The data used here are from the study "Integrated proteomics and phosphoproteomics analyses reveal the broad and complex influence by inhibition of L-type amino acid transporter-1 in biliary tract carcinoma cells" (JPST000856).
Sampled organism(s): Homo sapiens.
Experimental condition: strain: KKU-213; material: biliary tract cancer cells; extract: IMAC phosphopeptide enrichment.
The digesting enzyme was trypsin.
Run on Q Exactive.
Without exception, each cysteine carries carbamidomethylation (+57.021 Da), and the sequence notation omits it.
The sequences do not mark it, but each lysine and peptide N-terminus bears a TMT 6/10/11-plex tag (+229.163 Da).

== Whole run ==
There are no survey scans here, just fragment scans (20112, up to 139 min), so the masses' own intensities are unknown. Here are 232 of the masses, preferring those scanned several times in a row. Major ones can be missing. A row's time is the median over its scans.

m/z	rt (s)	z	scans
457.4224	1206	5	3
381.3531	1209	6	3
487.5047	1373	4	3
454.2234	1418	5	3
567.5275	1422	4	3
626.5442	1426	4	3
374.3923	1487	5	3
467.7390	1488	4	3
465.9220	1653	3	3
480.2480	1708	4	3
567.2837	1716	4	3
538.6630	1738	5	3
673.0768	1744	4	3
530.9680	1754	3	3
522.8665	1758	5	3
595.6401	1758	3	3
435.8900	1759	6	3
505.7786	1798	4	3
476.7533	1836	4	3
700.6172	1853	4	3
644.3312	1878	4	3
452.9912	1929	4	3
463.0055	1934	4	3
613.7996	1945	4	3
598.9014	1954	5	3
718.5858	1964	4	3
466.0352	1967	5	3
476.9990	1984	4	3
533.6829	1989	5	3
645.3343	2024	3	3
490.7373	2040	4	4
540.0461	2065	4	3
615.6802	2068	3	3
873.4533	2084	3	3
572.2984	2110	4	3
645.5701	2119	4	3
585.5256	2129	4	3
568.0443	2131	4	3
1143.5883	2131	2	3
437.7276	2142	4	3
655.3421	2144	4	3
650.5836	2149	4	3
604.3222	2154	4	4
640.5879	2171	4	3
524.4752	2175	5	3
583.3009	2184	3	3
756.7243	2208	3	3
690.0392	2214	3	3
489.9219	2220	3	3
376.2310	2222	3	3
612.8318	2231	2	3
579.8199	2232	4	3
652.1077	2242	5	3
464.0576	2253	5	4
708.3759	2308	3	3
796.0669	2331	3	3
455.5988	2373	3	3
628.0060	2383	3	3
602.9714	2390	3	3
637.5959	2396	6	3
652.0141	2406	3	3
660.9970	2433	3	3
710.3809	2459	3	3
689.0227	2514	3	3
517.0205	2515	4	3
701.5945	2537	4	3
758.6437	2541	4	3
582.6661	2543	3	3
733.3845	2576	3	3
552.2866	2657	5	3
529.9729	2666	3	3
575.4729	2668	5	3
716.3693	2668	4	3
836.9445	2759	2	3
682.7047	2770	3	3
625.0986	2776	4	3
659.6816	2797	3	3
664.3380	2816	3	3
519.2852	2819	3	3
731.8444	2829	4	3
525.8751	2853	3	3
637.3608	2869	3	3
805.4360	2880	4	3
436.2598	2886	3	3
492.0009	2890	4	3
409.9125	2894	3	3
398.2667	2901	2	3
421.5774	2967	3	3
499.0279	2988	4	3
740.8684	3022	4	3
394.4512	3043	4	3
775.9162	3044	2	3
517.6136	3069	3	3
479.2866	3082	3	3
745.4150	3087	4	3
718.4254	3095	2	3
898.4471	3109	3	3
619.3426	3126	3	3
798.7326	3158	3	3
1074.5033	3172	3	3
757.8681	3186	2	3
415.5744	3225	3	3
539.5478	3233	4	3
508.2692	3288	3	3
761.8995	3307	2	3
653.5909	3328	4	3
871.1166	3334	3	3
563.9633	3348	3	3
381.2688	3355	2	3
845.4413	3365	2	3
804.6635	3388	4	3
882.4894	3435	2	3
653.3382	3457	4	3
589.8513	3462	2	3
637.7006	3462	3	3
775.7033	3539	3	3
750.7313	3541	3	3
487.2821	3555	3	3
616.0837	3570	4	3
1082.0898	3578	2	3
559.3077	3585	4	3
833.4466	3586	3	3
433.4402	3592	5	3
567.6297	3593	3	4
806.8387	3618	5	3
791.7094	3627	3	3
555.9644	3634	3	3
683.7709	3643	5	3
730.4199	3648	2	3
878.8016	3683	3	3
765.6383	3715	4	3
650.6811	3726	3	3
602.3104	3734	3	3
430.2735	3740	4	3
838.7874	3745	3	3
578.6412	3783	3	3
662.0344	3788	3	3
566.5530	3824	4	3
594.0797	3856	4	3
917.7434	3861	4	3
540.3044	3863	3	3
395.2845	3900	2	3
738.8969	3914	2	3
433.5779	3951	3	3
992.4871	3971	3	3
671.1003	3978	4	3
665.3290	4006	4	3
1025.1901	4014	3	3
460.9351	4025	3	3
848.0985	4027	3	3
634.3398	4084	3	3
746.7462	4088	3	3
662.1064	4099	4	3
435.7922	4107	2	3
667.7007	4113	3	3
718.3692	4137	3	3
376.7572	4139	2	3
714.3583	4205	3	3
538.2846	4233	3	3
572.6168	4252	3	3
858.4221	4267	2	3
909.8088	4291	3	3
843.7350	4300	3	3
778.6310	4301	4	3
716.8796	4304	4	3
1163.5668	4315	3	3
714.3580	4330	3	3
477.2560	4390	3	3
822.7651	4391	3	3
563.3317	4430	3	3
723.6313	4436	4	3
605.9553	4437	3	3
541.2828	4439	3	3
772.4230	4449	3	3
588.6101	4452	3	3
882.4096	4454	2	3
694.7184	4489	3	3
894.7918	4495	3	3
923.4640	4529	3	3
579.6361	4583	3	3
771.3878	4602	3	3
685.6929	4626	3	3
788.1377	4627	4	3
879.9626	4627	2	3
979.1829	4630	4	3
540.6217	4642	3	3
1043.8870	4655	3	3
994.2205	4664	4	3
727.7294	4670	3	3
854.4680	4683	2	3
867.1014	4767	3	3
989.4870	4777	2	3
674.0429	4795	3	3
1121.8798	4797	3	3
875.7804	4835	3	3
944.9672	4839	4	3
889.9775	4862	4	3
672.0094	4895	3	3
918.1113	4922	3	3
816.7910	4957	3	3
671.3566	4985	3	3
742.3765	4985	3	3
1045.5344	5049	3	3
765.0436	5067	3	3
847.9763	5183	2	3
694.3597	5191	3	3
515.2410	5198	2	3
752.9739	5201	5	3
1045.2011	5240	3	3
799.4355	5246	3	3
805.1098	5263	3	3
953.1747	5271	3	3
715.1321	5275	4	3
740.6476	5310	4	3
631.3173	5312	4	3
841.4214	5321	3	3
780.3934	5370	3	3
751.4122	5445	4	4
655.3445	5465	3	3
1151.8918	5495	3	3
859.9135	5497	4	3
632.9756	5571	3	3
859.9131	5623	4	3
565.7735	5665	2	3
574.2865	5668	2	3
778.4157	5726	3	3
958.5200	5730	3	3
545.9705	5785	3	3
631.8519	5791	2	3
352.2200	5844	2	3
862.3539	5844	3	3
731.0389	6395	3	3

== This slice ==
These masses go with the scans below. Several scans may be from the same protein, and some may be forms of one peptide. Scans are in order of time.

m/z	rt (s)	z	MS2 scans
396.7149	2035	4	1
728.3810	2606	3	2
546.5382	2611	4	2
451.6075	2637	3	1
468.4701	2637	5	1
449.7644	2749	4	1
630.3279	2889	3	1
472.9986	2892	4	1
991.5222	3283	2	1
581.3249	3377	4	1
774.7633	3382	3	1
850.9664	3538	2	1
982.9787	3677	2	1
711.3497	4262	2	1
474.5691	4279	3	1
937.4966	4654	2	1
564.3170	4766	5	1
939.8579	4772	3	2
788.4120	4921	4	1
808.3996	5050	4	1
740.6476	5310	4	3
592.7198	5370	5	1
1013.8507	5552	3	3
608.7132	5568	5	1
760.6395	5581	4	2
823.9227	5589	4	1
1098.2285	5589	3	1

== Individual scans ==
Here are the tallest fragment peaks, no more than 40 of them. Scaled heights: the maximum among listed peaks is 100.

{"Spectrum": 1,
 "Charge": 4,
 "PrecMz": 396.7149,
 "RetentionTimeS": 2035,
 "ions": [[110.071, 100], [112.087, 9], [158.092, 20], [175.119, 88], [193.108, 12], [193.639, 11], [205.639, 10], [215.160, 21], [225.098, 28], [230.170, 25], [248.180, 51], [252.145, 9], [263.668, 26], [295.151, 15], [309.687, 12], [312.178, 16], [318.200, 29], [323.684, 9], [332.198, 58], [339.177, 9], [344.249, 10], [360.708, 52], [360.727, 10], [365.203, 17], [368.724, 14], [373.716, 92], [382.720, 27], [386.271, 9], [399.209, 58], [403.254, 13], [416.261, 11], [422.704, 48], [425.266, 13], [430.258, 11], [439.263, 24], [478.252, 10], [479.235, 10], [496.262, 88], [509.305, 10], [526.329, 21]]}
First choice: RAS[+79.9663]HTLLPSHR
Estimated confidence: very high
Other candidates: nothing close
Protein: Apoptotic chromatin condensation inducer in the nucleus (ACIN1, Q9UKV3)
Identified fragments: 110.071 (imm H) | 112.087 (imm R-NH3) | 158.092 (y(1)-NH3) | 175.119 (y(1)) | 193.639 (b(1)^2+) | 225.098 (SH internal) | 230.170 (intact tag) | 263.668 (b(3)-H3PO4^2+) | 295.151 (y(2)-NH3) | 312.178 (y(2)) | 332.198 (b(4)-H3PO4^2+) | 382.720 (b(5)-H3PO4^2+) | 386.271 (b(1)) | 399.209 (y(3)) | 422.704 (b(5)-H2O^2+) | 439.263 (b(6)-H3PO4^2+) | 478.252 (y(4)-H2O) | 479.235 (y(4)-NH3) | 496.262 (y(4)) | 526.329 (b(3)-H3PO4)

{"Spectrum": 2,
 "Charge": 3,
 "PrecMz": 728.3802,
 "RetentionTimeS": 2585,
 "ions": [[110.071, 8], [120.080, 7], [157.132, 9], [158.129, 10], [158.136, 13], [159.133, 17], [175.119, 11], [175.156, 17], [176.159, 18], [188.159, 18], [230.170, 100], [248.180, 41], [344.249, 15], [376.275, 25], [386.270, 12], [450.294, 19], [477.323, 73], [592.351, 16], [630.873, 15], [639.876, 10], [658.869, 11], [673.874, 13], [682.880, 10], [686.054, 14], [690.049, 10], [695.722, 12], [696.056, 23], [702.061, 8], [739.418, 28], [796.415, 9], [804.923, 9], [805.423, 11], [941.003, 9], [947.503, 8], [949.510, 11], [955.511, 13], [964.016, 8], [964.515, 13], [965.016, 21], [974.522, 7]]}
First choice: RKSS[+79.9663]TSGSDFDTK
Estimated confidence: moderate
Other candidates: RKS[+79.9663]STSGSDFDTK - very low
Same sequence; the site is what is uncertain.
Protein: Transcriptional regulator ATRX (ATRX, P46100)
Identified fragments (first sequence): 120.080 (imm F) | 230.170 (intact tag) | 376.275 (y(1)) | 386.270 (b(1)) | 450.294 (b(4)-H3PO4^2+) | 477.323 (y(2)) | 592.351 (y(3)) | 673.874 (b(9)-H3PO4^2+) | 695.722 (precursor-H3PO4^3+) | 696.056 (precursor-H3PO4^3+ 13C) | 739.418 (y(4)) | 804.923 (b(11)-H3PO4^2+) | 805.423 (b(11)-H3PO4^2+ 13C)

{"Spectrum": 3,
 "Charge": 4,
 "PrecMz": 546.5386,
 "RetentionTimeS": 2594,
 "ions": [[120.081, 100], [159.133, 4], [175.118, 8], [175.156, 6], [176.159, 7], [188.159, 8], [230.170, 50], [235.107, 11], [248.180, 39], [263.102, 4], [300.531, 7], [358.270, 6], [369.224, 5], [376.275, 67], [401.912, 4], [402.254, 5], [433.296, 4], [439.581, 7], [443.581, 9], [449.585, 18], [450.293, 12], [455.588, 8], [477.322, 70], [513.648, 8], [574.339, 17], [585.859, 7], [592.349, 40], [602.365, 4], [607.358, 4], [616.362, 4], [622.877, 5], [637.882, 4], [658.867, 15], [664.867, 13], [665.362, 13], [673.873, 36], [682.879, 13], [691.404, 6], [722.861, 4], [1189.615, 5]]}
First choice: RKSS[+79.9663]TSGSDFDTK
Estimated confidence: low
Other candidates: RKS[+79.9663]STSGSDFDTK - very low; RKSSTS[+79.9663]GSDFDTK - very low
Same sequence; the site is what is uncertain.
Protein: Transcriptional regulator ATRX (ATRX, P46100)
Identified fragments (first sequence): 120.081 (imm F) | 230.170 (intact tag) | 235.107 (DF-CO internal) | 263.102 (DF internal) | 376.275 (y(1)) | 450.293 (b(4)-H3PO4^2+) | 477.322 (y(2)) | 574.339 (y(3)-H2O) | 592.349 (y(3)) | 616.362 (b(8)-H3PO4^2+) | 673.873 (b(9)-H3PO4^2+) | 722.861 (b(9)^2+)

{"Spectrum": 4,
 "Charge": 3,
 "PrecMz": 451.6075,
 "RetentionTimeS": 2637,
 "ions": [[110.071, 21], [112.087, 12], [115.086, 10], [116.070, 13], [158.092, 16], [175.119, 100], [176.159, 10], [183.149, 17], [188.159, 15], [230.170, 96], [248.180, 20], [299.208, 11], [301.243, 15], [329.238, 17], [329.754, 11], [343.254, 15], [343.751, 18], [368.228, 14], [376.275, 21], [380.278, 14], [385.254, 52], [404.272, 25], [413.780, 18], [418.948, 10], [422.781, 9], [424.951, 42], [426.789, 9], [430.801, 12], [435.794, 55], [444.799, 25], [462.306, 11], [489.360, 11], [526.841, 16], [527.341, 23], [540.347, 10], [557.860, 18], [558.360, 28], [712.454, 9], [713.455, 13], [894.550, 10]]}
First choice: VKTT[+79.9663]PLR
Estimated confidence: high
Other candidates: VKT[+79.9663]TPLR - very low
Same sequence; the site is what is uncertain.
Protein: Transcriptional regulator ATRX (ATRX, P46100)
Identified fragments (first sequence): 112.087 (imm R-NH3) | 158.092 (y(1)-NH3) | 175.119 (y(1)) | 230.170 (intact tag) | 301.243 (a(1)) | 329.238 (b(1)) | 343.751 (b(2)^2+) | 368.228 (y(3)-NH3) | 385.254 (y(3)) | 418.948 (precursor-H3PO4^3+) | 435.794 (b(4)-H3PO4^2+)

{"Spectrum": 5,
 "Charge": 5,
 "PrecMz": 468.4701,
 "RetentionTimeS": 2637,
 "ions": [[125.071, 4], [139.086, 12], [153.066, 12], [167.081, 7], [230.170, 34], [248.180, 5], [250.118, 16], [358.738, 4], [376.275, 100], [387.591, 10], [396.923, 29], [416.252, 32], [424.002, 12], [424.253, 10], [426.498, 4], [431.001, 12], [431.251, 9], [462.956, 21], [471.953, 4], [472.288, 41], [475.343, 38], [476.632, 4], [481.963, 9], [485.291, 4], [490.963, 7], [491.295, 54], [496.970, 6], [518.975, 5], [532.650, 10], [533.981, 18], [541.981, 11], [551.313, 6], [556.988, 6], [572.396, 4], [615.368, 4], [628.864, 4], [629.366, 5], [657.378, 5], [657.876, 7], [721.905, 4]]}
First choice: KEDKPEGQS[+79.9663]PVK
Estimated confidence: very high
Other candidates: nothing close
Protein: (E3-independent) E2 ubiquitin-conjugating enzyme (UBE2O, Q9C0C9)
Identified fragments: 230.170 (intact tag) | 358.738 (b(2)^2+) | 376.275 (y(1)) | 396.923 (b(4)^3+) | 416.252 (b(3)^2+) | 472.288 (b(6)^3+) | 475.343 (y(2)) | 491.295 (b(7)^3+) | 533.981 (b(8)^3+) | 572.396 (y(3))

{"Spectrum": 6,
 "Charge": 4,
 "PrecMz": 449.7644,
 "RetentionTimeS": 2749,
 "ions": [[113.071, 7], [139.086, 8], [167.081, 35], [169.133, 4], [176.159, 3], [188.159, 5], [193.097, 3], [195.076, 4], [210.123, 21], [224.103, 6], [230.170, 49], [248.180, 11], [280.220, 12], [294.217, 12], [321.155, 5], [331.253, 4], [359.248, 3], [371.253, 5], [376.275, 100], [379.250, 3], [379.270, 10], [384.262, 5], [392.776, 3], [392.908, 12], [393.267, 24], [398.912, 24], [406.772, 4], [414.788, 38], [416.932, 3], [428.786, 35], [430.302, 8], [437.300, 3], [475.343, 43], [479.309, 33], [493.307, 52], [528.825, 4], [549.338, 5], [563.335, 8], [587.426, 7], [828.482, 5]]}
First choice: KPTAEAS[+79.9663]PVK with an M+1 precursor
Estimated confidence: very high
Other candidates: nothing close
Protein: Uncharacterized protein C15orf39 (C15orf39, Q6ZRI6)
Identified fragments: 230.170 (intact tag) | 294.217 (b(1)^2+) | 359.248 (y(1)-NH3) | 376.275 (y(1)) | 384.262 (b(3)-H2O^2+) | 393.267 (b(3)^2+) | 428.786 (b(4)^2+) | 475.343 (y(2)) | 493.307 (b(5)^2+) | 528.825 (b(6)^2+) | 563.335 (b(7)-H3PO4^2+) | 587.426 (b(1))

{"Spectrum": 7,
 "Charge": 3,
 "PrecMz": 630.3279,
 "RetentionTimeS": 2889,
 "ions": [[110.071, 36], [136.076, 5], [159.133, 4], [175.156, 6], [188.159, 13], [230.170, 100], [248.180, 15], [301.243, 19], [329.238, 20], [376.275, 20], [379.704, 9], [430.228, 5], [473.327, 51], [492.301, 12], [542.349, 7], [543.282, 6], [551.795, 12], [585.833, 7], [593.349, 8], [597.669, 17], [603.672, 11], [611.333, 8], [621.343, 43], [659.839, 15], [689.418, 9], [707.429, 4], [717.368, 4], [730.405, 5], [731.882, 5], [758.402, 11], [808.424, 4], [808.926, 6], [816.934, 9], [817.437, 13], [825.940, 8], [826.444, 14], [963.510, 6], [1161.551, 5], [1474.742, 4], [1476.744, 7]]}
First choice: VYEHTSRFS[+79.9663]PK
Estimated confidence: high
Other candidates: nothing close
Protein: Transcriptional regulator ATRX (ATRX, P46100)
Identified fragments: 110.071 (imm H) | 136.076 (imm Y) | 230.170 (intact tag) | 301.243 (a(1)) | 329.238 (b(1)) | 376.275 (y(1)) | 379.704 (b(4)^2+) | 430.228 (b(5)^2+) | 473.327 (y(2)) | 492.301 (b(2)) | 542.349 (y(3)-H3PO4) | 543.282 (b(7)-NH3^2+) | 551.795 (b(7)^2+) | 585.833 (y(8)-H3PO4^2+) | 593.349 (a(3)) | 597.669 (precursor-H3PO4^3+) | 621.343 (b(3)) | 659.839 (b(9)-H3PO4^2+) | 689.418 (y(4)-H3PO4) | 730.405 (a(4)) | 731.882 (y(10)-H3PO4^2+) | 758.402 (b(4))

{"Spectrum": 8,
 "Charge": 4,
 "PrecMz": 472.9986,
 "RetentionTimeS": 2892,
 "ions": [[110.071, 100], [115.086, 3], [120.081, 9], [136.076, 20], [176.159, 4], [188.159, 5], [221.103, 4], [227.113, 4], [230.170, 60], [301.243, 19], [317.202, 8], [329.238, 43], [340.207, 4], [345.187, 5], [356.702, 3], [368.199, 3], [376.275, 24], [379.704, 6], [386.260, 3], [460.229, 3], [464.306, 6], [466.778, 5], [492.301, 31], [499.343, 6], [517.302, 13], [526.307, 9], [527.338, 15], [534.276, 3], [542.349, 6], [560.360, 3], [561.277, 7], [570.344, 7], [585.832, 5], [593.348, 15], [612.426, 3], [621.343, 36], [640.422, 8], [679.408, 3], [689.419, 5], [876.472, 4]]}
The same neutral mass as scan 7, at another charge and at about the same time. Recurring here: that scan's b(1), b(2), b(3), b(4)^2+ and y(1).
First choice: VYEHTSRFS[+79.9663]PK
Estimated confidence: low
Other candidates: VYEHTS[+79.9663]RFSPK - low; VYEHT[+79.9663]SRFSPK - very low
Same sequence; the site is what is uncertain.
Protein: Transcriptional regulator ATRX (ATRX, P46100)
Identified fragments (first sequence): 110.071 (imm H) | 120.081 (imm F) | 136.076 (imm Y) | 230.170 (intact tag) | 301.243 (a(1)) | 329.238 (b(1)) | 345.187 (TSR internal) | 368.199 (b(7)^3+) | 376.275 (y(1)) | 379.704 (b(4)^2+) | 464.306 (a(2)) | 466.778 (y(6)-H3PO4^2+) | 492.301 (b(2)) | 517.302 (y(7)-H3PO4^2+) | 542.349 (y(3)-H3PO4) | 585.832 (y(8)-H3PO4^2+) | 593.348 (a(3)) | 621.343 (b(3)) | 689.419 (y(4)-H3PO4)

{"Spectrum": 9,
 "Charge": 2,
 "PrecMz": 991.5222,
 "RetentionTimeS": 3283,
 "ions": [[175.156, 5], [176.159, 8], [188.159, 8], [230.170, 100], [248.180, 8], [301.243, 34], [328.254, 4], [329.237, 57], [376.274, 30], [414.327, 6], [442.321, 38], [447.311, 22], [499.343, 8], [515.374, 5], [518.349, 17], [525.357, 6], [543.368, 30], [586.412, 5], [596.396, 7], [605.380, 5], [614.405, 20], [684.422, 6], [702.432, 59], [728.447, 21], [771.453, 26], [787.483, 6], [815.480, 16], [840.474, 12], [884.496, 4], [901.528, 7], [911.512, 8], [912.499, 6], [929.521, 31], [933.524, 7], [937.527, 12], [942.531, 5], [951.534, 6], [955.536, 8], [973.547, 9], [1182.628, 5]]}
First choice: VLTANSNPSS[+79.9663]PSAAK
Estimated confidence: high
Other candidates: nothing close
Protein: MRG/MORF4L-binding protein (MRGBP, Q9NV56)
Identified fragments: 230.170 (intact tag) | 301.243 (a(1)) | 329.237 (b(1)) | 376.274 (y(1)) | 414.327 (a(2)) | 442.321 (b(2)) | 447.311 (y(2)) | 515.374 (a(3)) | 518.349 (y(3)) | 525.357 (b(3)-H2O) | 543.368 (b(3)) | 586.412 (a(4)) | 596.396 (b(4)-H2O) | 605.380 (y(4)) | 614.405 (b(4)) | 684.422 (y(5)-H2O) | 702.432 (y(5)) | 728.447 (b(5)) | 771.453 (y(6)-H3PO4) | 787.483 (a(6)) | 815.480 (b(6)) | 901.528 (a(7)) | 911.512 (b(7)-H2O) | 912.499 (b(7)-NH3) | 929.521 (b(7)) | 942.531 (precursor-H3PO4^2+) | 955.536 (y(8)-H3PO4) | 1182.628 (b(10)-H3PO4)

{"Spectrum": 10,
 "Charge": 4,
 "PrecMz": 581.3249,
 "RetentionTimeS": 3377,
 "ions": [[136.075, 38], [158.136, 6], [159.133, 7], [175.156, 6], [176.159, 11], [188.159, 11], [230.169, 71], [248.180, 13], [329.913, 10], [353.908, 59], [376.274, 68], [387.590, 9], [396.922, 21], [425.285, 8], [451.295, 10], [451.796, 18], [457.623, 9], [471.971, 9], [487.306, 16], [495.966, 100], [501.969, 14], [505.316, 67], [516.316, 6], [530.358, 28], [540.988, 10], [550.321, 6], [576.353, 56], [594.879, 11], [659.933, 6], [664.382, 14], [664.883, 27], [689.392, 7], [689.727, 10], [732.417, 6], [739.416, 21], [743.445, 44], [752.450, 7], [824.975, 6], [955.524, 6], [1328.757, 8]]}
First choice: KKDELS[+79.9663]DYAEK
Estimated confidence: very high
Other candidates: nothing close
Protein: Transcriptional regulator ATRX (ATRX, P46100)
Identified fragments: 136.075 (imm Y) | 230.169 (intact tag) | 353.908 (b(3)^3+) | 376.274 (y(1)) | 396.922 (b(4)^3+) | 487.306 (y(2)-H2O) | 505.316 (y(2)) | 530.358 (b(3)^2+) | 576.353 (y(3)) | 594.879 (b(4)^2+) | 739.416 (y(4)) | 743.445 (b(7)-H3PO4^2+) | 824.975 (b(8)-H3PO4^2+)

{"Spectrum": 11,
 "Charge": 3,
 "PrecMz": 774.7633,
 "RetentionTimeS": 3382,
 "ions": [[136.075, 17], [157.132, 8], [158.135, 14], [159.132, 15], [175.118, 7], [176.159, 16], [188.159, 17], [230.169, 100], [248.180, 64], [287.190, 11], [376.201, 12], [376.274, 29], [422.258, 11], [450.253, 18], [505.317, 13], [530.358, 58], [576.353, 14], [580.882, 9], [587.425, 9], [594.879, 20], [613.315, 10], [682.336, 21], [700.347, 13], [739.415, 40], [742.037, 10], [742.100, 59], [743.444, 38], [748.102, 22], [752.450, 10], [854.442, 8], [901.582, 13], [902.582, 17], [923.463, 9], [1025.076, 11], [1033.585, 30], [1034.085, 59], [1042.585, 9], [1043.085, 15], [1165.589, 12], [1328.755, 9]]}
Same neutral mass as scan 10, in a different charge state and at about the same time. The peaks in common include that scan's b(3)^2+, b(4)^2+, y(1), y(2), y(3) and y(4).
First choice: KKDELS[+79.9663]DYAEK
Estimated confidence: very high
Other candidates: nothing close
Protein: Transcriptional regulator ATRX (ATRX, P46100)
Identified fragments: 136.075 (imm Y) | 230.169 (intact tag) | 376.274 (y(1)) | 505.317 (y(2)) | 530.358 (b(3)^2+) | 576.353 (y(3)) | 587.425 (b(1)) | 594.879 (b(4)^2+) | 739.415 (y(4)) | 742.100 (precursor-H3PO4^3+) | 743.444 (b(7)-H3PO4^2+) | 854.442 (y(5)) | 923.463 (y(6)-H3PO4) | 1165.589 (y(8)-H3PO4)

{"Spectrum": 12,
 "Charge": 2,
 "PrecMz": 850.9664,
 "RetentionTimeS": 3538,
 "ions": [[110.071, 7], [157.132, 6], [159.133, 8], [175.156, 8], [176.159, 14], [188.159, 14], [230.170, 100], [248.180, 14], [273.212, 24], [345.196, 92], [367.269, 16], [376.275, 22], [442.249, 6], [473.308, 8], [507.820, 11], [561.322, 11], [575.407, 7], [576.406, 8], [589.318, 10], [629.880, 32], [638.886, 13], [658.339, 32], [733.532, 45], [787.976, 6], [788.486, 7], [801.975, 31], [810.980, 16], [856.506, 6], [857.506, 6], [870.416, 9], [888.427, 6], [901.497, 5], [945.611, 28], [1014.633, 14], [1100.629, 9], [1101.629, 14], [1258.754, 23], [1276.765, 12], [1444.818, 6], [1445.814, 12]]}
First choice: DPFS[+79.9663]PDKK
Estimated confidence: high
Other candidates: nothing close
Protein: Breast cancer metastasis-suppressor 1-like protein (BRMS1L, Q5PSV4)
Identified fragments: 230.170 (intact tag) | 345.196 (b(1)) | 376.275 (y(1)) | 442.249 (b(2)) | 473.308 (y(4)^2+) | 507.820 (y(5)-H3PO4^2+) | 561.322 (a(3)) | 589.318 (b(3)) | 629.880 (y(7)-H3PO4^2+) | 658.339 (b(4)-H3PO4) | 733.532 (y(2)) | 801.975 (precursor-H3PO4^2+) | 870.416 (b(6)-H3PO4) | 945.611 (y(4)) | 1014.633 (y(5)-H3PO4) | 1258.754 (y(7)-H3PO4)

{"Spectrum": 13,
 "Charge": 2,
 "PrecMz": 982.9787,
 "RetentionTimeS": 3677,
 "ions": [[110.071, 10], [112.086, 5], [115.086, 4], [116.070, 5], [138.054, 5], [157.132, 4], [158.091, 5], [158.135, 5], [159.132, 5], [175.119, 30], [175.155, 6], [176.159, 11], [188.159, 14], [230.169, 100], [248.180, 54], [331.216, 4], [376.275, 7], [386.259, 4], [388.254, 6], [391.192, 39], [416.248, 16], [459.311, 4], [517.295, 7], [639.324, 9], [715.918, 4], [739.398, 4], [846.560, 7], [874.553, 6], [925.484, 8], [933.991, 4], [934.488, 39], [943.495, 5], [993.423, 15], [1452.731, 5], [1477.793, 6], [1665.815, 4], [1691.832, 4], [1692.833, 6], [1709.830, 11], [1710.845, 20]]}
First choice: WTKPSS[+79.9663]FSDSER
Estimated confidence: very low
Other candidates: WTKPS[+79.9663]SFSDSER - very low; WTKPSSFS[+79.9663]DSER - very low
Same sequence; the site is what is uncertain.
Protein: LEM domain-containing protein 2 (LEMD2, Q8NC56)
Identified fragments (first sequence): 112.086 (imm R-NH3) | 158.091 (y(1)-NH3) | 175.119 (y(1)) | 230.169 (intact tag) | 388.254 (a(1)) | 391.192 (y(3)) | 416.248 (b(1)) | 517.295 (b(2)) | 846.560 (a(3)) | 874.553 (b(3)) | 933.991 (precursor-H3PO4^2+) | 993.423 (y(9)-H3PO4)

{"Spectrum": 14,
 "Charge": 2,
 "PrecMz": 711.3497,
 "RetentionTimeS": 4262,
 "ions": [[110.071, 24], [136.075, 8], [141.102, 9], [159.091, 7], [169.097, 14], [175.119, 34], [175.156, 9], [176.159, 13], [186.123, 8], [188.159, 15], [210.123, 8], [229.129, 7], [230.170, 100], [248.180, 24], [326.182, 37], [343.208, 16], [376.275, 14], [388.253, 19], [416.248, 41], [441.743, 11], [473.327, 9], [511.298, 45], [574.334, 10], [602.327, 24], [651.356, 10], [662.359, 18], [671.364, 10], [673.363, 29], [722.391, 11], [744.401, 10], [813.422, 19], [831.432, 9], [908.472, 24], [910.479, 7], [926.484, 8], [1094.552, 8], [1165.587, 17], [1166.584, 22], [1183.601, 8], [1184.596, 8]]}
First choice: WWAAS[+79.9663]PAPAR
Estimated confidence: very high
Other candidates: nothing close
Protein: LEM domain-containing protein 2 (LEMD2, Q8NC56)
Identified fragments: 141.102 (PA-CO internal) | 159.091 (imm W) | 169.097 (PA internal) | 175.119 (y(1)) | 229.129 (y(2)-NH3) | 230.170 (intact tag) | 326.182 (y(3)-NH3) | 343.208 (y(3)) | 388.253 (a(1)) | 416.248 (b(1)) | 511.298 (y(5)) | 574.334 (a(2)) | 602.327 (b(2)) | 651.356 (y(7)-H3PO4) | 662.359 (precursor-H3PO4^2+) | 673.363 (b(3)) | 722.391 (y(8)-H3PO4) | 744.401 (b(4)) | 813.422 (b(5)-H3PO4) | 908.472 (y(9)-H3PO4) | 910.479 (b(6)-H3PO4)

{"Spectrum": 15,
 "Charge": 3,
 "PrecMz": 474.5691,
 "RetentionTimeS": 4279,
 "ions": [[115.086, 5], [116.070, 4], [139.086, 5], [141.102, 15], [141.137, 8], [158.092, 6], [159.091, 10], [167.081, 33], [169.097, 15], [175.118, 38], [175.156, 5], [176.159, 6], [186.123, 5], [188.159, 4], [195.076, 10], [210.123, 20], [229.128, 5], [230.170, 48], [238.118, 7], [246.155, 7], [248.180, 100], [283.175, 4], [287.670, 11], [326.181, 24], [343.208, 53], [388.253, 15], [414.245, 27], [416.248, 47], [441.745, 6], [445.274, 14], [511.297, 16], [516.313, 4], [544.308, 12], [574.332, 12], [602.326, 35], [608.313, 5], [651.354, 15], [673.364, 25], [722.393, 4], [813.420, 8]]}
The same neutral mass as scan 14, in a different charge state and at about the same time. Recurring here: that scan's b(1), b(2), b(3), y(1), y(3) and y(5).
First choice: WWAAS[+79.9663]PAPAR
Estimated confidence: very high
Other candidates: nothing close
Protein: LEM domain-containing protein 2 (LEMD2, Q8NC56)
Identified fragments: 141.102 (PA-CO internal) | 158.092 (y(1)-NH3) | 159.091 (imm W) | 169.097 (PA internal) | 175.118 (y(1)) | 229.128 (y(2)-NH3) | 230.170 (intact tag) | 246.155 (y(2)) | 326.181 (y(3)-NH3) | 343.208 (y(3)) | 388.253 (a(1)) | 414.245 (y(4)) | 416.248 (b(1)) | 511.297 (y(5)) | 574.332 (a(2)) | 602.326 (b(2)) | 651.354 (y(7)-H3PO4) | 673.364 (b(3)) | 722.393 (y(8)-H3PO4) | 813.420 (b(5)-H3PO4)

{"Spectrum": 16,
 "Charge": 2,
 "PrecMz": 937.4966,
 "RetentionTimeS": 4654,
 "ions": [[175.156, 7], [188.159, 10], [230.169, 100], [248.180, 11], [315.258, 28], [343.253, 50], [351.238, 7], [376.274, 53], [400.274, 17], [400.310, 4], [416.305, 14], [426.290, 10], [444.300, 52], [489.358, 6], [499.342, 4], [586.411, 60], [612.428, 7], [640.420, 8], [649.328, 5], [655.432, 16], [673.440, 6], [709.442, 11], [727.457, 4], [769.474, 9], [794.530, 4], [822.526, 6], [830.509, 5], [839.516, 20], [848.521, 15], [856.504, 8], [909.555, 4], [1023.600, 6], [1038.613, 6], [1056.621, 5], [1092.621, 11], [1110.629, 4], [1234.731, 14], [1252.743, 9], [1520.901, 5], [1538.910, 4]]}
First choice: LTPVS[+79.9663]LSNS[+79.9663]PIK
Estimated confidence: moderate
Other candidates: LT[+79.9663]PVSLSNS[+79.9663]PIK - very low; LTPVSLS[+79.9663]NS[+79.9663]PIK - very low
Same sequence; the site is what is uncertain.
Protein: Transcriptional regulator ATRX (ATRX, P46100)
Identified fragments (first sequence): 230.169 (intact tag) | 315.258 (a(1)) | 343.253 (b(1)) | 376.274 (y(1)) | 416.305 (a(2)) | 426.290 (b(2)-H2O) | 444.300 (b(2)) | 489.358 (y(2)) | 586.411 (y(3)) | 612.428 (a(4)) | 640.420 (b(4)) | 655.432 (y(4)-H3PO4) | 709.442 (b(5)-H3PO4) | 769.474 (y(5)-H3PO4) | 822.526 (b(6)-H3PO4) | 856.504 (y(6)-H3PO4) | 909.555 (b(7)-H3PO4) | 1023.600 (b(8)-H3PO4)

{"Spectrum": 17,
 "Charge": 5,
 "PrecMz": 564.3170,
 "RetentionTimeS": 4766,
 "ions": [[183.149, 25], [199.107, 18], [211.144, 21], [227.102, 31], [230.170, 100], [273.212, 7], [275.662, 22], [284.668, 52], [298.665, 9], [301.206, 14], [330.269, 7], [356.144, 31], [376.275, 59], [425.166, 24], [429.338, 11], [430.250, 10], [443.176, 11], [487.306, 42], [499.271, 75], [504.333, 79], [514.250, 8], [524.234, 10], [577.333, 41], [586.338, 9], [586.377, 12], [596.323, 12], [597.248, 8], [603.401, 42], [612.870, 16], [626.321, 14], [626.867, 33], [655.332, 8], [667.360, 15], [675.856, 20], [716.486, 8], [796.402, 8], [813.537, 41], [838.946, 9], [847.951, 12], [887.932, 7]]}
First choice: AES[+79.9663]PAEKVPEESVLPLVQK
Estimated confidence: very high
Other candidates: nothing close
Protein: Apoptotic chromatin condensation inducer in the nucleus (ACIN1, Q9UKV3)
Identified fragments: 183.149 (LP-CO internal) | 199.107 (PE-CO internal) | 211.144 (LP internal) | 227.102 (PE internal) | 230.170 (intact tag) | 273.212 (a(1)) | 301.206 (b(1)) | 356.144 (PEE internal) | 376.275 (y(1)) | 430.250 (b(2)) | 443.176 (PEES internal) | 487.306 (y(2)-NH3) | 499.271 (b(3)-H3PO4) | 504.333 (y(2)) | 577.333 (b(7)-H3PO4^2+) | 586.377 (y(3)-NH3) | 596.323 (b(4)-H3PO4) | 597.248 (b(3)) | 603.401 (y(3)) | 612.870 (y(9)-NH3^2+) | 626.321 (b(7)^2+) | 626.867 (b(8)-H3PO4^2+) | 655.332 (PEESVL internal) | 667.360 (b(5)-H3PO4) | 675.856 (b(8)^2+) | 716.486 (y(4)) | 796.402 (b(6)-H3PO4) | 813.537 (y(5)) | 847.951 (b(12)-H3PO4^2+) | 887.932 (b(12)-H2O^2+)

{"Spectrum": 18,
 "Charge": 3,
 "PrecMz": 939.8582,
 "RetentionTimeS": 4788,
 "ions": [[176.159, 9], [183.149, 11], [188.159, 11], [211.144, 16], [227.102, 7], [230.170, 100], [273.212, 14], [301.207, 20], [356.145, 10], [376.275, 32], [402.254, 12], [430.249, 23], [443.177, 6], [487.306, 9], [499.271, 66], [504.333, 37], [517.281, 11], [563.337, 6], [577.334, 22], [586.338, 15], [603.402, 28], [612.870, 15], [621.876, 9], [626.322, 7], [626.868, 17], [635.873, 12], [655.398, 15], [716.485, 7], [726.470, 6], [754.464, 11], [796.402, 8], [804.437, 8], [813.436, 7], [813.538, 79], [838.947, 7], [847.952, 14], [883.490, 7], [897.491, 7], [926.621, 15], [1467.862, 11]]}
The same neutral mass as scan 17, in a different charge state and at about the same time. The peaks in common include that scan's b(1), b(2), b(7)^2+, y(1), y(2), y(3), y(4) and y(5).
First choice: AES[+79.9663]PAEKVPEESVLPLVQK
Estimated confidence: very high
Other candidates: nothing close
Protein: Apoptotic chromatin condensation inducer in the nucleus (ACIN1, Q9UKV3)
Identified fragments: 183.149 (LP-CO internal) | 211.144 (LP internal) | 227.102 (PE internal) | 230.170 (intact tag) | 273.212 (a(1)) | 301.207 (b(1)) | 356.145 (PEE internal) | 376.275 (y(1)) | 402.254 (a(2)) | 430.249 (b(2)) | 443.177 (PEES internal) | 487.306 (y(2)-NH3) | 499.271 (b(3)-H3PO4) | 504.333 (y(2)) | 577.334 (b(7)-H3PO4^2+) | 603.402 (y(3)) | 612.870 (y(9)-NH3^2+) | 626.322 (b(7)^2+) | 626.868 (b(8)-H3PO4^2+) | 655.398 (PAEK internal) | 716.485 (y(4)) | 754.464 (PAEKV internal) | 796.402 (b(6)-H3PO4) | 804.437 (b(11)-H3PO4^2+) | 813.538 (y(5)) | 847.952 (b(12)-H3PO4^2+) | 897.491 (b(13)-H3PO4^2+) | 926.621 (y(6)) | 1467.862 (y(11))

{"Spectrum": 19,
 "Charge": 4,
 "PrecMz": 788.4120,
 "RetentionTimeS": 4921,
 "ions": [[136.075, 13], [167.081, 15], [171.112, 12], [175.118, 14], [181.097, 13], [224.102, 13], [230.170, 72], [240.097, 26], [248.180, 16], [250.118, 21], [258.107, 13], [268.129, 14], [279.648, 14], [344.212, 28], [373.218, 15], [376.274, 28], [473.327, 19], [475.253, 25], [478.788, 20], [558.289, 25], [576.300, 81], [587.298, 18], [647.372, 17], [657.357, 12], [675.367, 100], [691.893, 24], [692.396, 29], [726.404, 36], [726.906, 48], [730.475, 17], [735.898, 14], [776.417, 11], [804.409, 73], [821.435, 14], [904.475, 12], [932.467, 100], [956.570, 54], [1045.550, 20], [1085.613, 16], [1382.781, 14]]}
First choice: NMTVEQLLTGSPTS[+79.9663]PTVEPEKPTR
Estimated confidence: high
Other candidates: NMTVEQLLTGS[+79.9663]PTSPTVEPEKPTR - very low
Same sequence; the site is what is uncertain.
Protein: (E3-independent) E2 ubiquitin-conjugating enzyme (UBE2O, Q9C0C9)
Identified fragments (first sequence): 175.118 (y(1)) | 230.170 (intact tag) | 240.097 (EQ-H2O internal) | 258.107 (EQ internal) | 344.212 (b(1)) | 373.218 (y(3)) | 475.253 (b(2)) | 478.788 (y(6)^2+) | 558.289 (b(3)-H2O) | 576.300 (b(3)) | 647.372 (a(4)) | 657.357 (b(4)-H2O) | 675.367 (b(4)) | 691.893 (y(10)^2+) | 692.396 (y(10)^2+ 13C) | 726.404 (y(11)-H3PO4^2+) | 726.906 (y(11)-H3PO4^2+ 13C) | 730.475 (y(4)) | 776.417 (a(5)) | 804.409 (b(5)) | 904.475 (a(6)) | 932.467 (b(6)) | 956.570 (y(6)) | 1045.550 (b(7)) | 1085.613 (y(7)) | 1382.781 (y(10))

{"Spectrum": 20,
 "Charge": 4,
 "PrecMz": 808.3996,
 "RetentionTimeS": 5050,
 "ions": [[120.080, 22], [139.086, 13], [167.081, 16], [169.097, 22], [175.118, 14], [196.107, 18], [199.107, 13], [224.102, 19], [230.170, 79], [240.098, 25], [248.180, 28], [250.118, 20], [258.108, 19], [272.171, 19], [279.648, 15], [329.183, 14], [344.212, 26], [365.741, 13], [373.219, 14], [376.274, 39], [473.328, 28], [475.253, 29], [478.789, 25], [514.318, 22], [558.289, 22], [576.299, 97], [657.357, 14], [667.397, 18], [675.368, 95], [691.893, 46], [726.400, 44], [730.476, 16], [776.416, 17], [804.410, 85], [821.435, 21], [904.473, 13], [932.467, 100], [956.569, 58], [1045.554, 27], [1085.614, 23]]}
Compared with scan 19, this peptide measures about 79.95 Da heavier. Shared peaks include that scan's b(7), y(1), y(3), y(4), y(6), y(6)^2+, y(7) and y(10)^2+.
First choice: NMTVEQLLTGS[+79.9663]PTS[+79.9663]PTVEPEKPTR
Estimated confidence: moderate
Other candidates: NMTVEQLLT[+79.9663]GSPTS[+79.9663]PTVEPEKPTR - very low; NMTVEQLLTGSPT[+79.9663]S[+79.9663]PTVEPEKPTR - very low
Same sequence; the site is what is uncertain.
Protein: (E3-independent) E2 ubiquitin-conjugating enzyme (UBE2O, Q9C0C9)
Identified fragments (first sequence): 175.118 (y(1)) | 199.107 (PT internal) | 230.170 (intact tag) | 240.098 (EQ-H2O internal) | 258.108 (EQ internal) | 344.212 (b(1)) | 365.741 (y(4)^2+) | 373.219 (y(3)) | 475.253 (b(2)) | 478.789 (y(6)^2+) | 558.289 (b(3)-H2O) | 576.299 (b(3)) | 657.357 (b(4)-H2O) | 675.368 (b(4)) | 691.893 (y(10)^2+) | 726.400 (y(11)-H3PO4^2+) | 730.476 (y(4)) | 776.416 (a(5)) | 804.410 (b(5)) | 904.473 (a(6)) | 932.467 (b(6)) | 956.569 (y(6)) | 1045.554 (b(7)) | 1085.614 (y(7))

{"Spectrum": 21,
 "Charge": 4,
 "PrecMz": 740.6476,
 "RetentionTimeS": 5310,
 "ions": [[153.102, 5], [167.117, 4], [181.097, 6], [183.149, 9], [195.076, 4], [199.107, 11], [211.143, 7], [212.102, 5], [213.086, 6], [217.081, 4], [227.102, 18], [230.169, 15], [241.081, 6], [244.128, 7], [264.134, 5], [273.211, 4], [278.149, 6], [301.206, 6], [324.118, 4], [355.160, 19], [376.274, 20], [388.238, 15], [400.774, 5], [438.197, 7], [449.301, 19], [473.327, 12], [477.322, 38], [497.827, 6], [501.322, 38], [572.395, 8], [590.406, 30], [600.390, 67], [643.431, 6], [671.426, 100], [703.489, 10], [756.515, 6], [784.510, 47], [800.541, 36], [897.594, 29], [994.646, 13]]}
First choice: ASLVALPEQTASEEET[+79.9663]PPPLLTK
Estimated confidence: low
Other candidates: ASLVALPEQT[+79.9663]ASEEETPPPLLTK - very low; ASLVALPEQTAS[+79.9663]EEETPPPLLTK - very low
Same sequence; the site is what is uncertain.
Protein: Apoptotic chromatin condensation inducer in the nucleus (ACIN1, Q9UKV3)
Identified fragments (first sequence): 183.149 (LP-CO internal) | 199.107 (PE-CO internal) | 211.143 (LP internal) | 217.081 (SE internal) | 227.102 (PE internal) | 230.169 (intact tag) | 273.211 (a(1)) | 301.206 (b(1)) | 355.160 (PEQ internal) | 376.274 (y(1)) | 388.238 (b(2)) | 400.774 (y(5)^2+) | 449.301 (y(6)^2+) | 473.327 (a(3)) | 477.322 (y(2)) | 497.827 (y(7)^2+) | 501.322 (b(3)) | 572.395 (y(3)-H2O) | 590.406 (y(3)) | 600.390 (b(4)) | 643.431 (a(5)) | 671.426 (b(5)) | 703.489 (y(4)) | 756.515 (a(6)) | 784.510 (b(6)) | 800.541 (y(5)) | 897.594 (y(6)) | 994.646 (y(7))

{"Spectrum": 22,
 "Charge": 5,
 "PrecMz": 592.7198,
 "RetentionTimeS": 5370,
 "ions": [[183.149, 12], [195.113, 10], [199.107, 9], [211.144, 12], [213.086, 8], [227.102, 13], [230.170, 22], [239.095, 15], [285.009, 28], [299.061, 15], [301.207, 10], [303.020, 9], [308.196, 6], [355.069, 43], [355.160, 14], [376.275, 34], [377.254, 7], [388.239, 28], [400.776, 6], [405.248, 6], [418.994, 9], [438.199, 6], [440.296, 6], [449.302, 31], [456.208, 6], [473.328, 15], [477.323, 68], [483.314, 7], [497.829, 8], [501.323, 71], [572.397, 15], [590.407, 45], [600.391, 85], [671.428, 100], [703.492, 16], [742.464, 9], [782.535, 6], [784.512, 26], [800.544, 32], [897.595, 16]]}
First choice: ASLVALPEQTASEEET[+79.9663]PPPLLTK
Estimated confidence: low
Other candidates: ASLVALPEQT[+79.9663]ASEEETPPPLLTK - very low; ASLVALPEQTAS[+79.9663]EEETPPPLLTK - very low
Same sequence; the site is what is uncertain.
Protein: Apoptotic chromatin condensation inducer in the nucleus (ACIN1, Q9UKV3)
Identified fragments (first sequence): 183.149 (LP-CO internal) | 195.113 (PP internal) | 199.107 (PE-CO internal) | 211.144 (LP internal) | 227.102 (PE internal) | 230.170 (intact tag) | 301.207 (b(1)) | 308.196 (PPL internal) | 355.160 (PEQ internal) | 376.275 (y(1)) | 388.239 (b(2)) | 400.776 (y(5)^2+) | 405.248 (PPPL internal) | 440.296 (y(6)-H2O^2+) | 449.302 (y(6)^2+) | 456.208 (PEQT internal) | 473.328 (a(3)) | 477.323 (y(2)) | 483.314 (b(3)-H2O) | 497.829 (y(7)^2+) | 501.323 (b(3)) | 572.397 (y(3)-H2O) | 590.407 (y(3)) | 600.391 (b(4)) | 671.428 (b(5)) | 703.492 (y(4)) | 782.535 (y(5)-H2O) | 784.512 (b(6)) | 800.544 (y(5)) | 897.595 (y(6))

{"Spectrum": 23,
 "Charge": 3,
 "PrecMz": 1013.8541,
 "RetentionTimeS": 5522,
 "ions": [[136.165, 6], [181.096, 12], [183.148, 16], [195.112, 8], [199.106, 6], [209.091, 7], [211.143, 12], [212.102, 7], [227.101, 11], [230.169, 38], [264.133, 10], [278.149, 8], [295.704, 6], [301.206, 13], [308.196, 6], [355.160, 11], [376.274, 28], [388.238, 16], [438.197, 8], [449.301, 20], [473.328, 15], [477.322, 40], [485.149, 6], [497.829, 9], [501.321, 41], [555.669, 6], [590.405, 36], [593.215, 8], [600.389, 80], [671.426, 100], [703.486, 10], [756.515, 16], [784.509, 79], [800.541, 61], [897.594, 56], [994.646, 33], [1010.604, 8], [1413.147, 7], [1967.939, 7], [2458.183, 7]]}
First choice: ASLVALPEQT[+79.9663]ASEEET[+79.9663]PPPLLTK
Estimated confidence: low
Other candidates: ASLVALPEQTAS[+79.9663]EEET[+79.9663]PPPLLTK - very low; ASLVALPEQT[+79.9663]AS[+79.9663]EEETPPPLLTK - very low
Same sequence; the site is what is uncertain.
Protein: Apoptotic chromatin condensation inducer in the nucleus (ACIN1, Q9UKV3)
Identified fragments (first sequence): 183.148 (LP-CO internal) | 195.112 (PP internal) | 199.106 (PE-CO internal) | 209.091 (PE-H2O internal) | 211.143 (LP internal) | 227.101 (PE internal) | 230.169 (intact tag) | 295.704 (y(3)^2+) | 301.206 (b(1)) | 308.196 (PPL internal) | 355.160 (PEQ internal) | 376.274 (y(1)) | 388.238 (b(2)) | 449.301 (y(6)^2+) | 473.328 (a(3)) | 477.322 (y(2)) | 497.829 (y(7)^2+) | 501.321 (b(3)) | 590.405 (y(3)) | 600.389 (b(4)) | 671.426 (b(5)) | 703.486 (y(4)) | 756.515 (a(6)) | 784.509 (b(6)) | 800.541 (y(5)) | 897.594 (y(6)) | 994.646 (y(7)) | 1010.604 (b(8))

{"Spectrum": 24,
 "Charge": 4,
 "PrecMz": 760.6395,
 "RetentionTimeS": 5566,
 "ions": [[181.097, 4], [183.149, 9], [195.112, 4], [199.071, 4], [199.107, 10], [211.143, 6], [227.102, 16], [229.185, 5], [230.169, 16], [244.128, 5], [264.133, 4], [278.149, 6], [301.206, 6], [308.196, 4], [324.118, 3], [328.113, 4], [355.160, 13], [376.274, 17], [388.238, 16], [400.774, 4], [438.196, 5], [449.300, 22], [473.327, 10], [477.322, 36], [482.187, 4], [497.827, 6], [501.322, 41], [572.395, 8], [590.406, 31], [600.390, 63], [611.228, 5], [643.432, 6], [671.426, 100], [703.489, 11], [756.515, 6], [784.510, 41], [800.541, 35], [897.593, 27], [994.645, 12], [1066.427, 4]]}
First choice: ASLVALPEQTAS[+79.9663]EEET[+79.9663]PPPLLTK
Estimated confidence: low
Other candidates: ASLVALPEQT[+79.9663]ASEEET[+79.9663]PPPLLTK - very low; ASLVALPEQT[+79.9663]AS[+79.9663]EEETPPPLLTK - very low
Same sequence; the site is what is uncertain.
Protein: Apoptotic chromatin condensation inducer in the nucleus (ACIN1, Q9UKV3)
Identified fragments (first sequence): 183.149 (LP-CO internal) | 195.112 (PP internal) | 199.107 (PE-CO internal) | 211.143 (LP internal) | 227.102 (PE internal) | 230.169 (intact tag) | 301.206 (b(1)) | 308.196 (PPL internal) | 355.160 (PEQ internal) | 376.274 (y(1)) | 388.238 (b(2)) | 400.774 (y(5)^2+) | 449.300 (y(6)^2+) | 473.327 (a(3)) | 477.322 (y(2)) | 497.827 (y(7)^2+) | 501.322 (b(3)) | 572.395 (y(3)-H2O) | 590.406 (y(3)) | 600.390 (b(4)) | 643.432 (a(5)) | 671.426 (b(5)) | 703.489 (y(4)) | 756.515 (a(6)) | 784.510 (b(6)) | 800.541 (y(5)) | 897.593 (y(6)) | 994.645 (y(7))

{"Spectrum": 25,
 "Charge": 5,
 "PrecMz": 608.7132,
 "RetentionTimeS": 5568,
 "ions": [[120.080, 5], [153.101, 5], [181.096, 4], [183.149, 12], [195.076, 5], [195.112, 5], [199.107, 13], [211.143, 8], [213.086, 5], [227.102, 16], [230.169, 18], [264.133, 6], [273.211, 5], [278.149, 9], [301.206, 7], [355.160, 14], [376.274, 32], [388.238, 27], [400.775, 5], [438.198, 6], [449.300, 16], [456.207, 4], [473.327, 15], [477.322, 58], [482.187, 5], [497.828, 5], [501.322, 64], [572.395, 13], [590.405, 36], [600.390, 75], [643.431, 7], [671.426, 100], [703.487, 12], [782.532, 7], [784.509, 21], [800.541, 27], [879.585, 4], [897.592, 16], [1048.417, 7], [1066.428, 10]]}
First choice: ASLVALPEQT[+79.9663]ASEEET[+79.9663]PPPLLTK
Estimated confidence: low
Other candidates: ASLVALPEQTAS[+79.9663]EEET[+79.9663]PPPLLTK - low; ASLVALPEQT[+79.9663]AS[+79.9663]EEETPPPLLTK - very low
Same sequence; the site is what is uncertain.
Protein: Apoptotic chromatin condensation inducer in the nucleus (ACIN1, Q9UKV3)
Identified fragments (first sequence): 183.149 (LP-CO internal) | 195.112 (PP internal) | 199.107 (PE-CO internal) | 211.143 (LP internal) | 227.102 (PE internal) | 230.169 (intact tag) | 273.211 (a(1)) | 301.206 (b(1)) | 355.160 (PEQ internal) | 376.274 (y(1)) | 388.238 (b(2)) | 400.775 (y(5)^2+) | 449.300 (y(6)^2+) | 473.327 (a(3)) | 477.322 (y(2)) | 497.828 (y(7)^2+) | 501.322 (b(3)) | 572.395 (y(3)-H2O) | 590.405 (y(3)) | 600.390 (b(4)) | 643.431 (a(5)) | 671.426 (b(5)) | 703.487 (y(4)) | 782.532 (y(5)-H2O) | 784.509 (b(6)) | 800.541 (y(5)) | 879.585 (y(6)-H2O) | 897.592 (y(6))

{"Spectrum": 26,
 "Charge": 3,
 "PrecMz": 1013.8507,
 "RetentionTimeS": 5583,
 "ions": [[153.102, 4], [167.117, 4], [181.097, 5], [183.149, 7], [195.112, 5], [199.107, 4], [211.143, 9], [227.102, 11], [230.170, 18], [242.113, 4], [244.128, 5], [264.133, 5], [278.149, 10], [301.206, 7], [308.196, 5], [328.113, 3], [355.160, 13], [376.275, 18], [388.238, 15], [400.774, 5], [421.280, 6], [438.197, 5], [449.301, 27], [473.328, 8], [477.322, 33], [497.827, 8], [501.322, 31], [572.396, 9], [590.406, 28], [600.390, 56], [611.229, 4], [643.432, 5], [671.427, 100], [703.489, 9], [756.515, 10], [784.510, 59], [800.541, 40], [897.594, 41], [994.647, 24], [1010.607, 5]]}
First choice: ASLVALPEQT[+79.9663]ASEEET[+79.9663]PPPLLTK
Estimated confidence: low
Other candidates: ASLVALPEQTAS[+79.9663]EEET[+79.9663]PPPLLTK - very low; ASLVALPEQT[+79.9663]AS[+79.9663]EEETPPPLLTK - very low
Same sequence; the site is what is uncertain.
Protein: Apoptotic chromatin condensation inducer in the nucleus (ACIN1, Q9UKV3)
Identified fragments (first sequence): 167.117 (PP-CO internal) | 183.149 (LP-CO internal) | 195.112 (PP internal) | 199.107 (PE-CO internal) | 211.143 (LP internal) | 227.102 (PE internal) | 230.170 (intact tag) | 301.206 (b(1)) | 308.196 (PPL internal) | 355.160 (PEQ internal) | 376.275 (y(1)) | 388.238 (b(2)) | 400.774 (y(5)^2+) | 421.280 (PPLL internal) | 449.301 (y(6)^2+) | 473.328 (a(3)) | 477.322 (y(2)) | 497.827 (y(7)^2+) | 501.322 (b(3)) | 572.396 (y(3)-H2O) | 590.406 (y(3)) | 600.390 (b(4)) | 643.432 (a(5)) | 671.427 (b(5)) | 703.489 (y(4)) | 756.515 (a(6)) | 784.510 (b(6)) | 800.541 (y(5)) | 897.594 (y(6)) | 994.647 (y(7)) | 1010.607 (b(8))

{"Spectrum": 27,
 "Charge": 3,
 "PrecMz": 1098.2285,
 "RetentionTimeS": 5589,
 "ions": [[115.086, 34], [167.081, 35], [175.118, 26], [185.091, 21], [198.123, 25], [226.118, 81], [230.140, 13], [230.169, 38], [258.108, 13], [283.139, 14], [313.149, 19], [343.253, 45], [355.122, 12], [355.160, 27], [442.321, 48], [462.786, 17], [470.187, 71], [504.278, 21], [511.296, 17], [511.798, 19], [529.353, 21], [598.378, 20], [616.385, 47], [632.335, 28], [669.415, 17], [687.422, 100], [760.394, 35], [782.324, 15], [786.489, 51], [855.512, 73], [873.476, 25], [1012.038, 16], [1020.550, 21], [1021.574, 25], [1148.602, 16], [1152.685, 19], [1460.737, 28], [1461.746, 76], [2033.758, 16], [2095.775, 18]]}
First choice: LVSSAVS[+79.9663]PSIIPQEDPSQQFLQQSLER
Estimated confidence: high
Other candidates: nothing close
Protein: Integrator complex subunit 4 (INTS4, Q96HW7)
Identified fragments: 167.081 (PS-H2O internal) | 175.118 (y(1)) | 185.091 (PS internal) | 198.123 (PQ-CO internal) | 226.118 (PQ internal) | 230.169 (intact tag) | 258.108 (QE internal) | 313.149 (PSQ internal) | 343.253 (b(1)) | 355.160 (PQE internal) | 442.321 (b(2)) | 470.187 (PQED internal) | 504.278 (y(4)) | 529.353 (b(3)) | 598.378 (b(4)-H2O) | 616.385 (b(4)) | 632.335 (y(5)) | 669.415 (b(5)-H2O) | 687.422 (b(5)) | 760.394 (y(6)) | 786.489 (b(6)) | 855.512 (b(7)-H3PO4) | 873.476 (y(7)) | 1020.550 (y(8)) | 1148.602 (y(9)) | 1152.685 (b(10)-H3PO4) | 1460.737 (y(12))

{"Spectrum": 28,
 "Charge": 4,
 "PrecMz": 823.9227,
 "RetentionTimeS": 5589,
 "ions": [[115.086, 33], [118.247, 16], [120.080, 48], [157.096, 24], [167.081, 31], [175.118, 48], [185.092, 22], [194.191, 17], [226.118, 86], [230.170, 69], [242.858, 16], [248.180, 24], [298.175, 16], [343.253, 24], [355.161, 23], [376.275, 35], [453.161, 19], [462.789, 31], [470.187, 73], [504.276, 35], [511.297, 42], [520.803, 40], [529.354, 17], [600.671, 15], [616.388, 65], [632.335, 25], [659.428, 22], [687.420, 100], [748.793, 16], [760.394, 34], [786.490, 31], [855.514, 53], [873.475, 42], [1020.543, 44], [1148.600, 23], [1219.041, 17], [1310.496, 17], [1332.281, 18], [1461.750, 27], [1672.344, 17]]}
The same neutral mass as scan 27, in a different charge state and at about the same time. The peaks in common include scan 27's b(6), y(1), y(4), y(5), y(6), y(7), y(8) and y(9).
First choice: LVSSAVS[+79.9663]PSIIPQEDPSQQFLQQSLER
Estimated confidence: high
Other candidates: nothing close
Protein: Integrator complex subunit 4 (INTS4, Q96HW7)
Identified fragments: 120.080 (imm F) | 157.096 (PS-CO internal) | 167.081 (PS-H2O internal) | 175.118 (y(1)) | 185.092 (PS internal) | 226.118 (PQ internal) | 230.170 (intact tag) | 298.175 (PSI internal) | 343.253 (b(1)) | 355.161 (PQE internal) | 470.187 (PQED internal) | 504.276 (y(4)) | 529.354 (b(3)) | 616.388 (b(4)) | 632.335 (y(5)) | 659.428 (a(5)) | 687.420 (b(5)) | 760.394 (y(6)) | 786.490 (b(6)) | 855.514 (b(7)-H3PO4) | 873.475 (y(7)) | 1020.543 (y(8)) | 1148.600 (y(9))

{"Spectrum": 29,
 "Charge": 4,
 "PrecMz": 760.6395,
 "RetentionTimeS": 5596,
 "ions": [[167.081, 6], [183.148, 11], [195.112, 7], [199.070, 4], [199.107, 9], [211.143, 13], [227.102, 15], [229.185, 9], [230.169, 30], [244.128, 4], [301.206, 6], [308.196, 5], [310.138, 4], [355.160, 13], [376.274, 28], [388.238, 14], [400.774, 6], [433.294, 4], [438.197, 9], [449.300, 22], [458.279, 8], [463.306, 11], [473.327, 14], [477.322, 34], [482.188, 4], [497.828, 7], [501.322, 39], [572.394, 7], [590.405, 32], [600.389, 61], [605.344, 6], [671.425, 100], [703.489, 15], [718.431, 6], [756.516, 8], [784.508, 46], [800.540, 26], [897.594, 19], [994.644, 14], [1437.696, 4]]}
First choice: ASLVALPEQT[+79.9663]ASEEET[+79.9663]PPPLLTK
Estimated confidence: low
Other candidates: ASLVALPEQTAS[+79.9663]EEET[+79.9663]PPPLLTK - very low; ASLVALPEQT[+79.9663]AS[+79.9663]EEETPPPLLTK - very low
Same sequence; the site is what is uncertain.
Protein: Apoptotic chromatin condensation inducer in the nucleus (ACIN1, Q9UKV3)
Identified fragments (first sequence): 183.148 (LP-CO internal) | 195.112 (PP internal) | 199.107 (PE-CO internal) | 211.143 (LP internal) | 227.102 (PE internal) | 230.169 (intact tag) | 301.206 (b(1)) | 308.196 (PPL internal) | 355.160 (PEQ internal) | 376.274 (y(1)) | 388.238 (b(2)) | 400.774 (y(5)^2+) | 449.300 (y(6)^2+) | 473.327 (a(3)) | 477.322 (y(2)) | 497.828 (y(7)^2+) | 501.322 (b(3)) | 572.394 (y(3)-H2O) | 590.405 (y(3)) | 600.389 (b(4)) | 671.425 (b(5)) | 703.489 (y(4)) | 756.516 (a(6)) | 784.508 (b(6)) | 800.540 (y(5)) | 897.594 (y(6)) | 994.644 (y(7))

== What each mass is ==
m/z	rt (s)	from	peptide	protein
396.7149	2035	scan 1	RAS[+79.9663]HTLLPSHR	ACIN1
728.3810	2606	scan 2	RKSS[+79.9663]TSGSDFDTK (site uncertain)	ATRX
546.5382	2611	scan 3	RKSS[+79.9663]TSGSDFDTK (site uncertain)	ATRX
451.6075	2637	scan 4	VKTT[+79.9663]PLR (site uncertain)	ATRX
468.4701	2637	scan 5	KEDKPEGQS[+79.9663]PVK	UBE2O
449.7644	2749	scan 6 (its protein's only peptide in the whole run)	KPTAEAS[+79.9663]PVK with an M+1 precursor	C15orf39 (rests on one peptide)
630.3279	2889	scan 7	VYEHTSRFS[+79.9663]PK	ATRX
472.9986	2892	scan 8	VYEHTSRFS[+79.9663]PK (site uncertain)	ATRX
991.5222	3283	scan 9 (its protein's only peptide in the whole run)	VLTANSNPSS[+79.9663]PSAAK	MRGBP (rests on one peptide)
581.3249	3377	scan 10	KKDELS[+79.9663]DYAEK	ATRX
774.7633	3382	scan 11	KKDELS[+79.9663]DYAEK	ATRX
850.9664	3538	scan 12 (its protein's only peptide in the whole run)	DPFS[+79.9663]PDKK	BRMS1L (rests on one peptide)
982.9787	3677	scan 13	WTKPSS[+79.9663]FSDSER (site uncertain)	LEMD2
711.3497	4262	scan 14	WWAAS[+79.9663]PAPAR	LEMD2
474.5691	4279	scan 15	WWAAS[+79.9663]PAPAR	LEMD2
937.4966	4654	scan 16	LTPVS[+79.9663]LSNS[+79.9663]PIK (site uncertain)	ATRX
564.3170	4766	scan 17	AES[+79.9663]PAEKVPEESVLPLVQK	ACIN1
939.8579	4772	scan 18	AES[+79.9663]PAEKVPEESVLPLVQK	ACIN1
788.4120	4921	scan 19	NMTVEQLLTGSPTS[+79.9663]PTVEPEKPTR (site uncertain)	UBE2O
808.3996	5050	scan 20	NMTVEQLLTGS[+79.9663]PTS[+79.9663]PTVEPEKPTR (site uncertain)	UBE2O
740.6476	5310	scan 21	ASLVALPEQTASEEET[+79.9663]PPPLLTK (site uncertain)	ACIN1
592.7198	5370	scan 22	ASLVALPEQTASEEET[+79.9663]PPPLLTK (site uncertain)	ACIN1
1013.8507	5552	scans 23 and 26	ASLVALPEQT[+79.9663]ASEEET[+79.9663]PPPLLTK (site uncertain)	ACIN1
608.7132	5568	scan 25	ASLVALPEQT[+79.9663]ASEEET[+79.9663]PPPLLTK (site uncertain)	ACIN1
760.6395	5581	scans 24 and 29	ASLVALPEQTAS[+79.9663]EEET[+79.9663]PPPLLTK (site uncertain)	ACIN1
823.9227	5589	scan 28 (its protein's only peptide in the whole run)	LVSSAVS[+79.9663]PSIIPQEDPSQQFLQQSLER	INTS4 (rests on one peptide)
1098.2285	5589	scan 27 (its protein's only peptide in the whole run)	LVSSAVS[+79.9663]PSIIPQEDPSQQFLQQSLER	INTS4 (rests on one peptide)

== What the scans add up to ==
- Scans 1, 17, 18, 21, 22, 23, 24, 25, 26 and 29: 3 peptides of Apoptotic chromatin condensation inducer in the nucleus (ACIN1, Q9UKV3). These scans cover residues 399-421, 488-506 and 559-569 of its 1341 residues.
- Scans 2, 3, 4, 7, 8, 10, 11 and 16: 5 peptides of Transcriptional regulator ATRX (ATRX, P46100). These scans cover residues 308-318, 590-601, 659-665, 781-793 and 1056-1066 of its 2492 residues.
- Scans 5, 19 and 20: 2 peptides of (E3-independent) E2 ubiquitin-conjugating enzyme (UBE2O, Q9C0C9). These scans cover residues 826-849 and 888-899 of its 1292 residues.
- Scans 13, 14 and 15: 2 peptides of LEM domain-containing protein 2 (LEMD2, Q8NC56). These scans cover residues 162-171 and 492-503 of its 503 residues.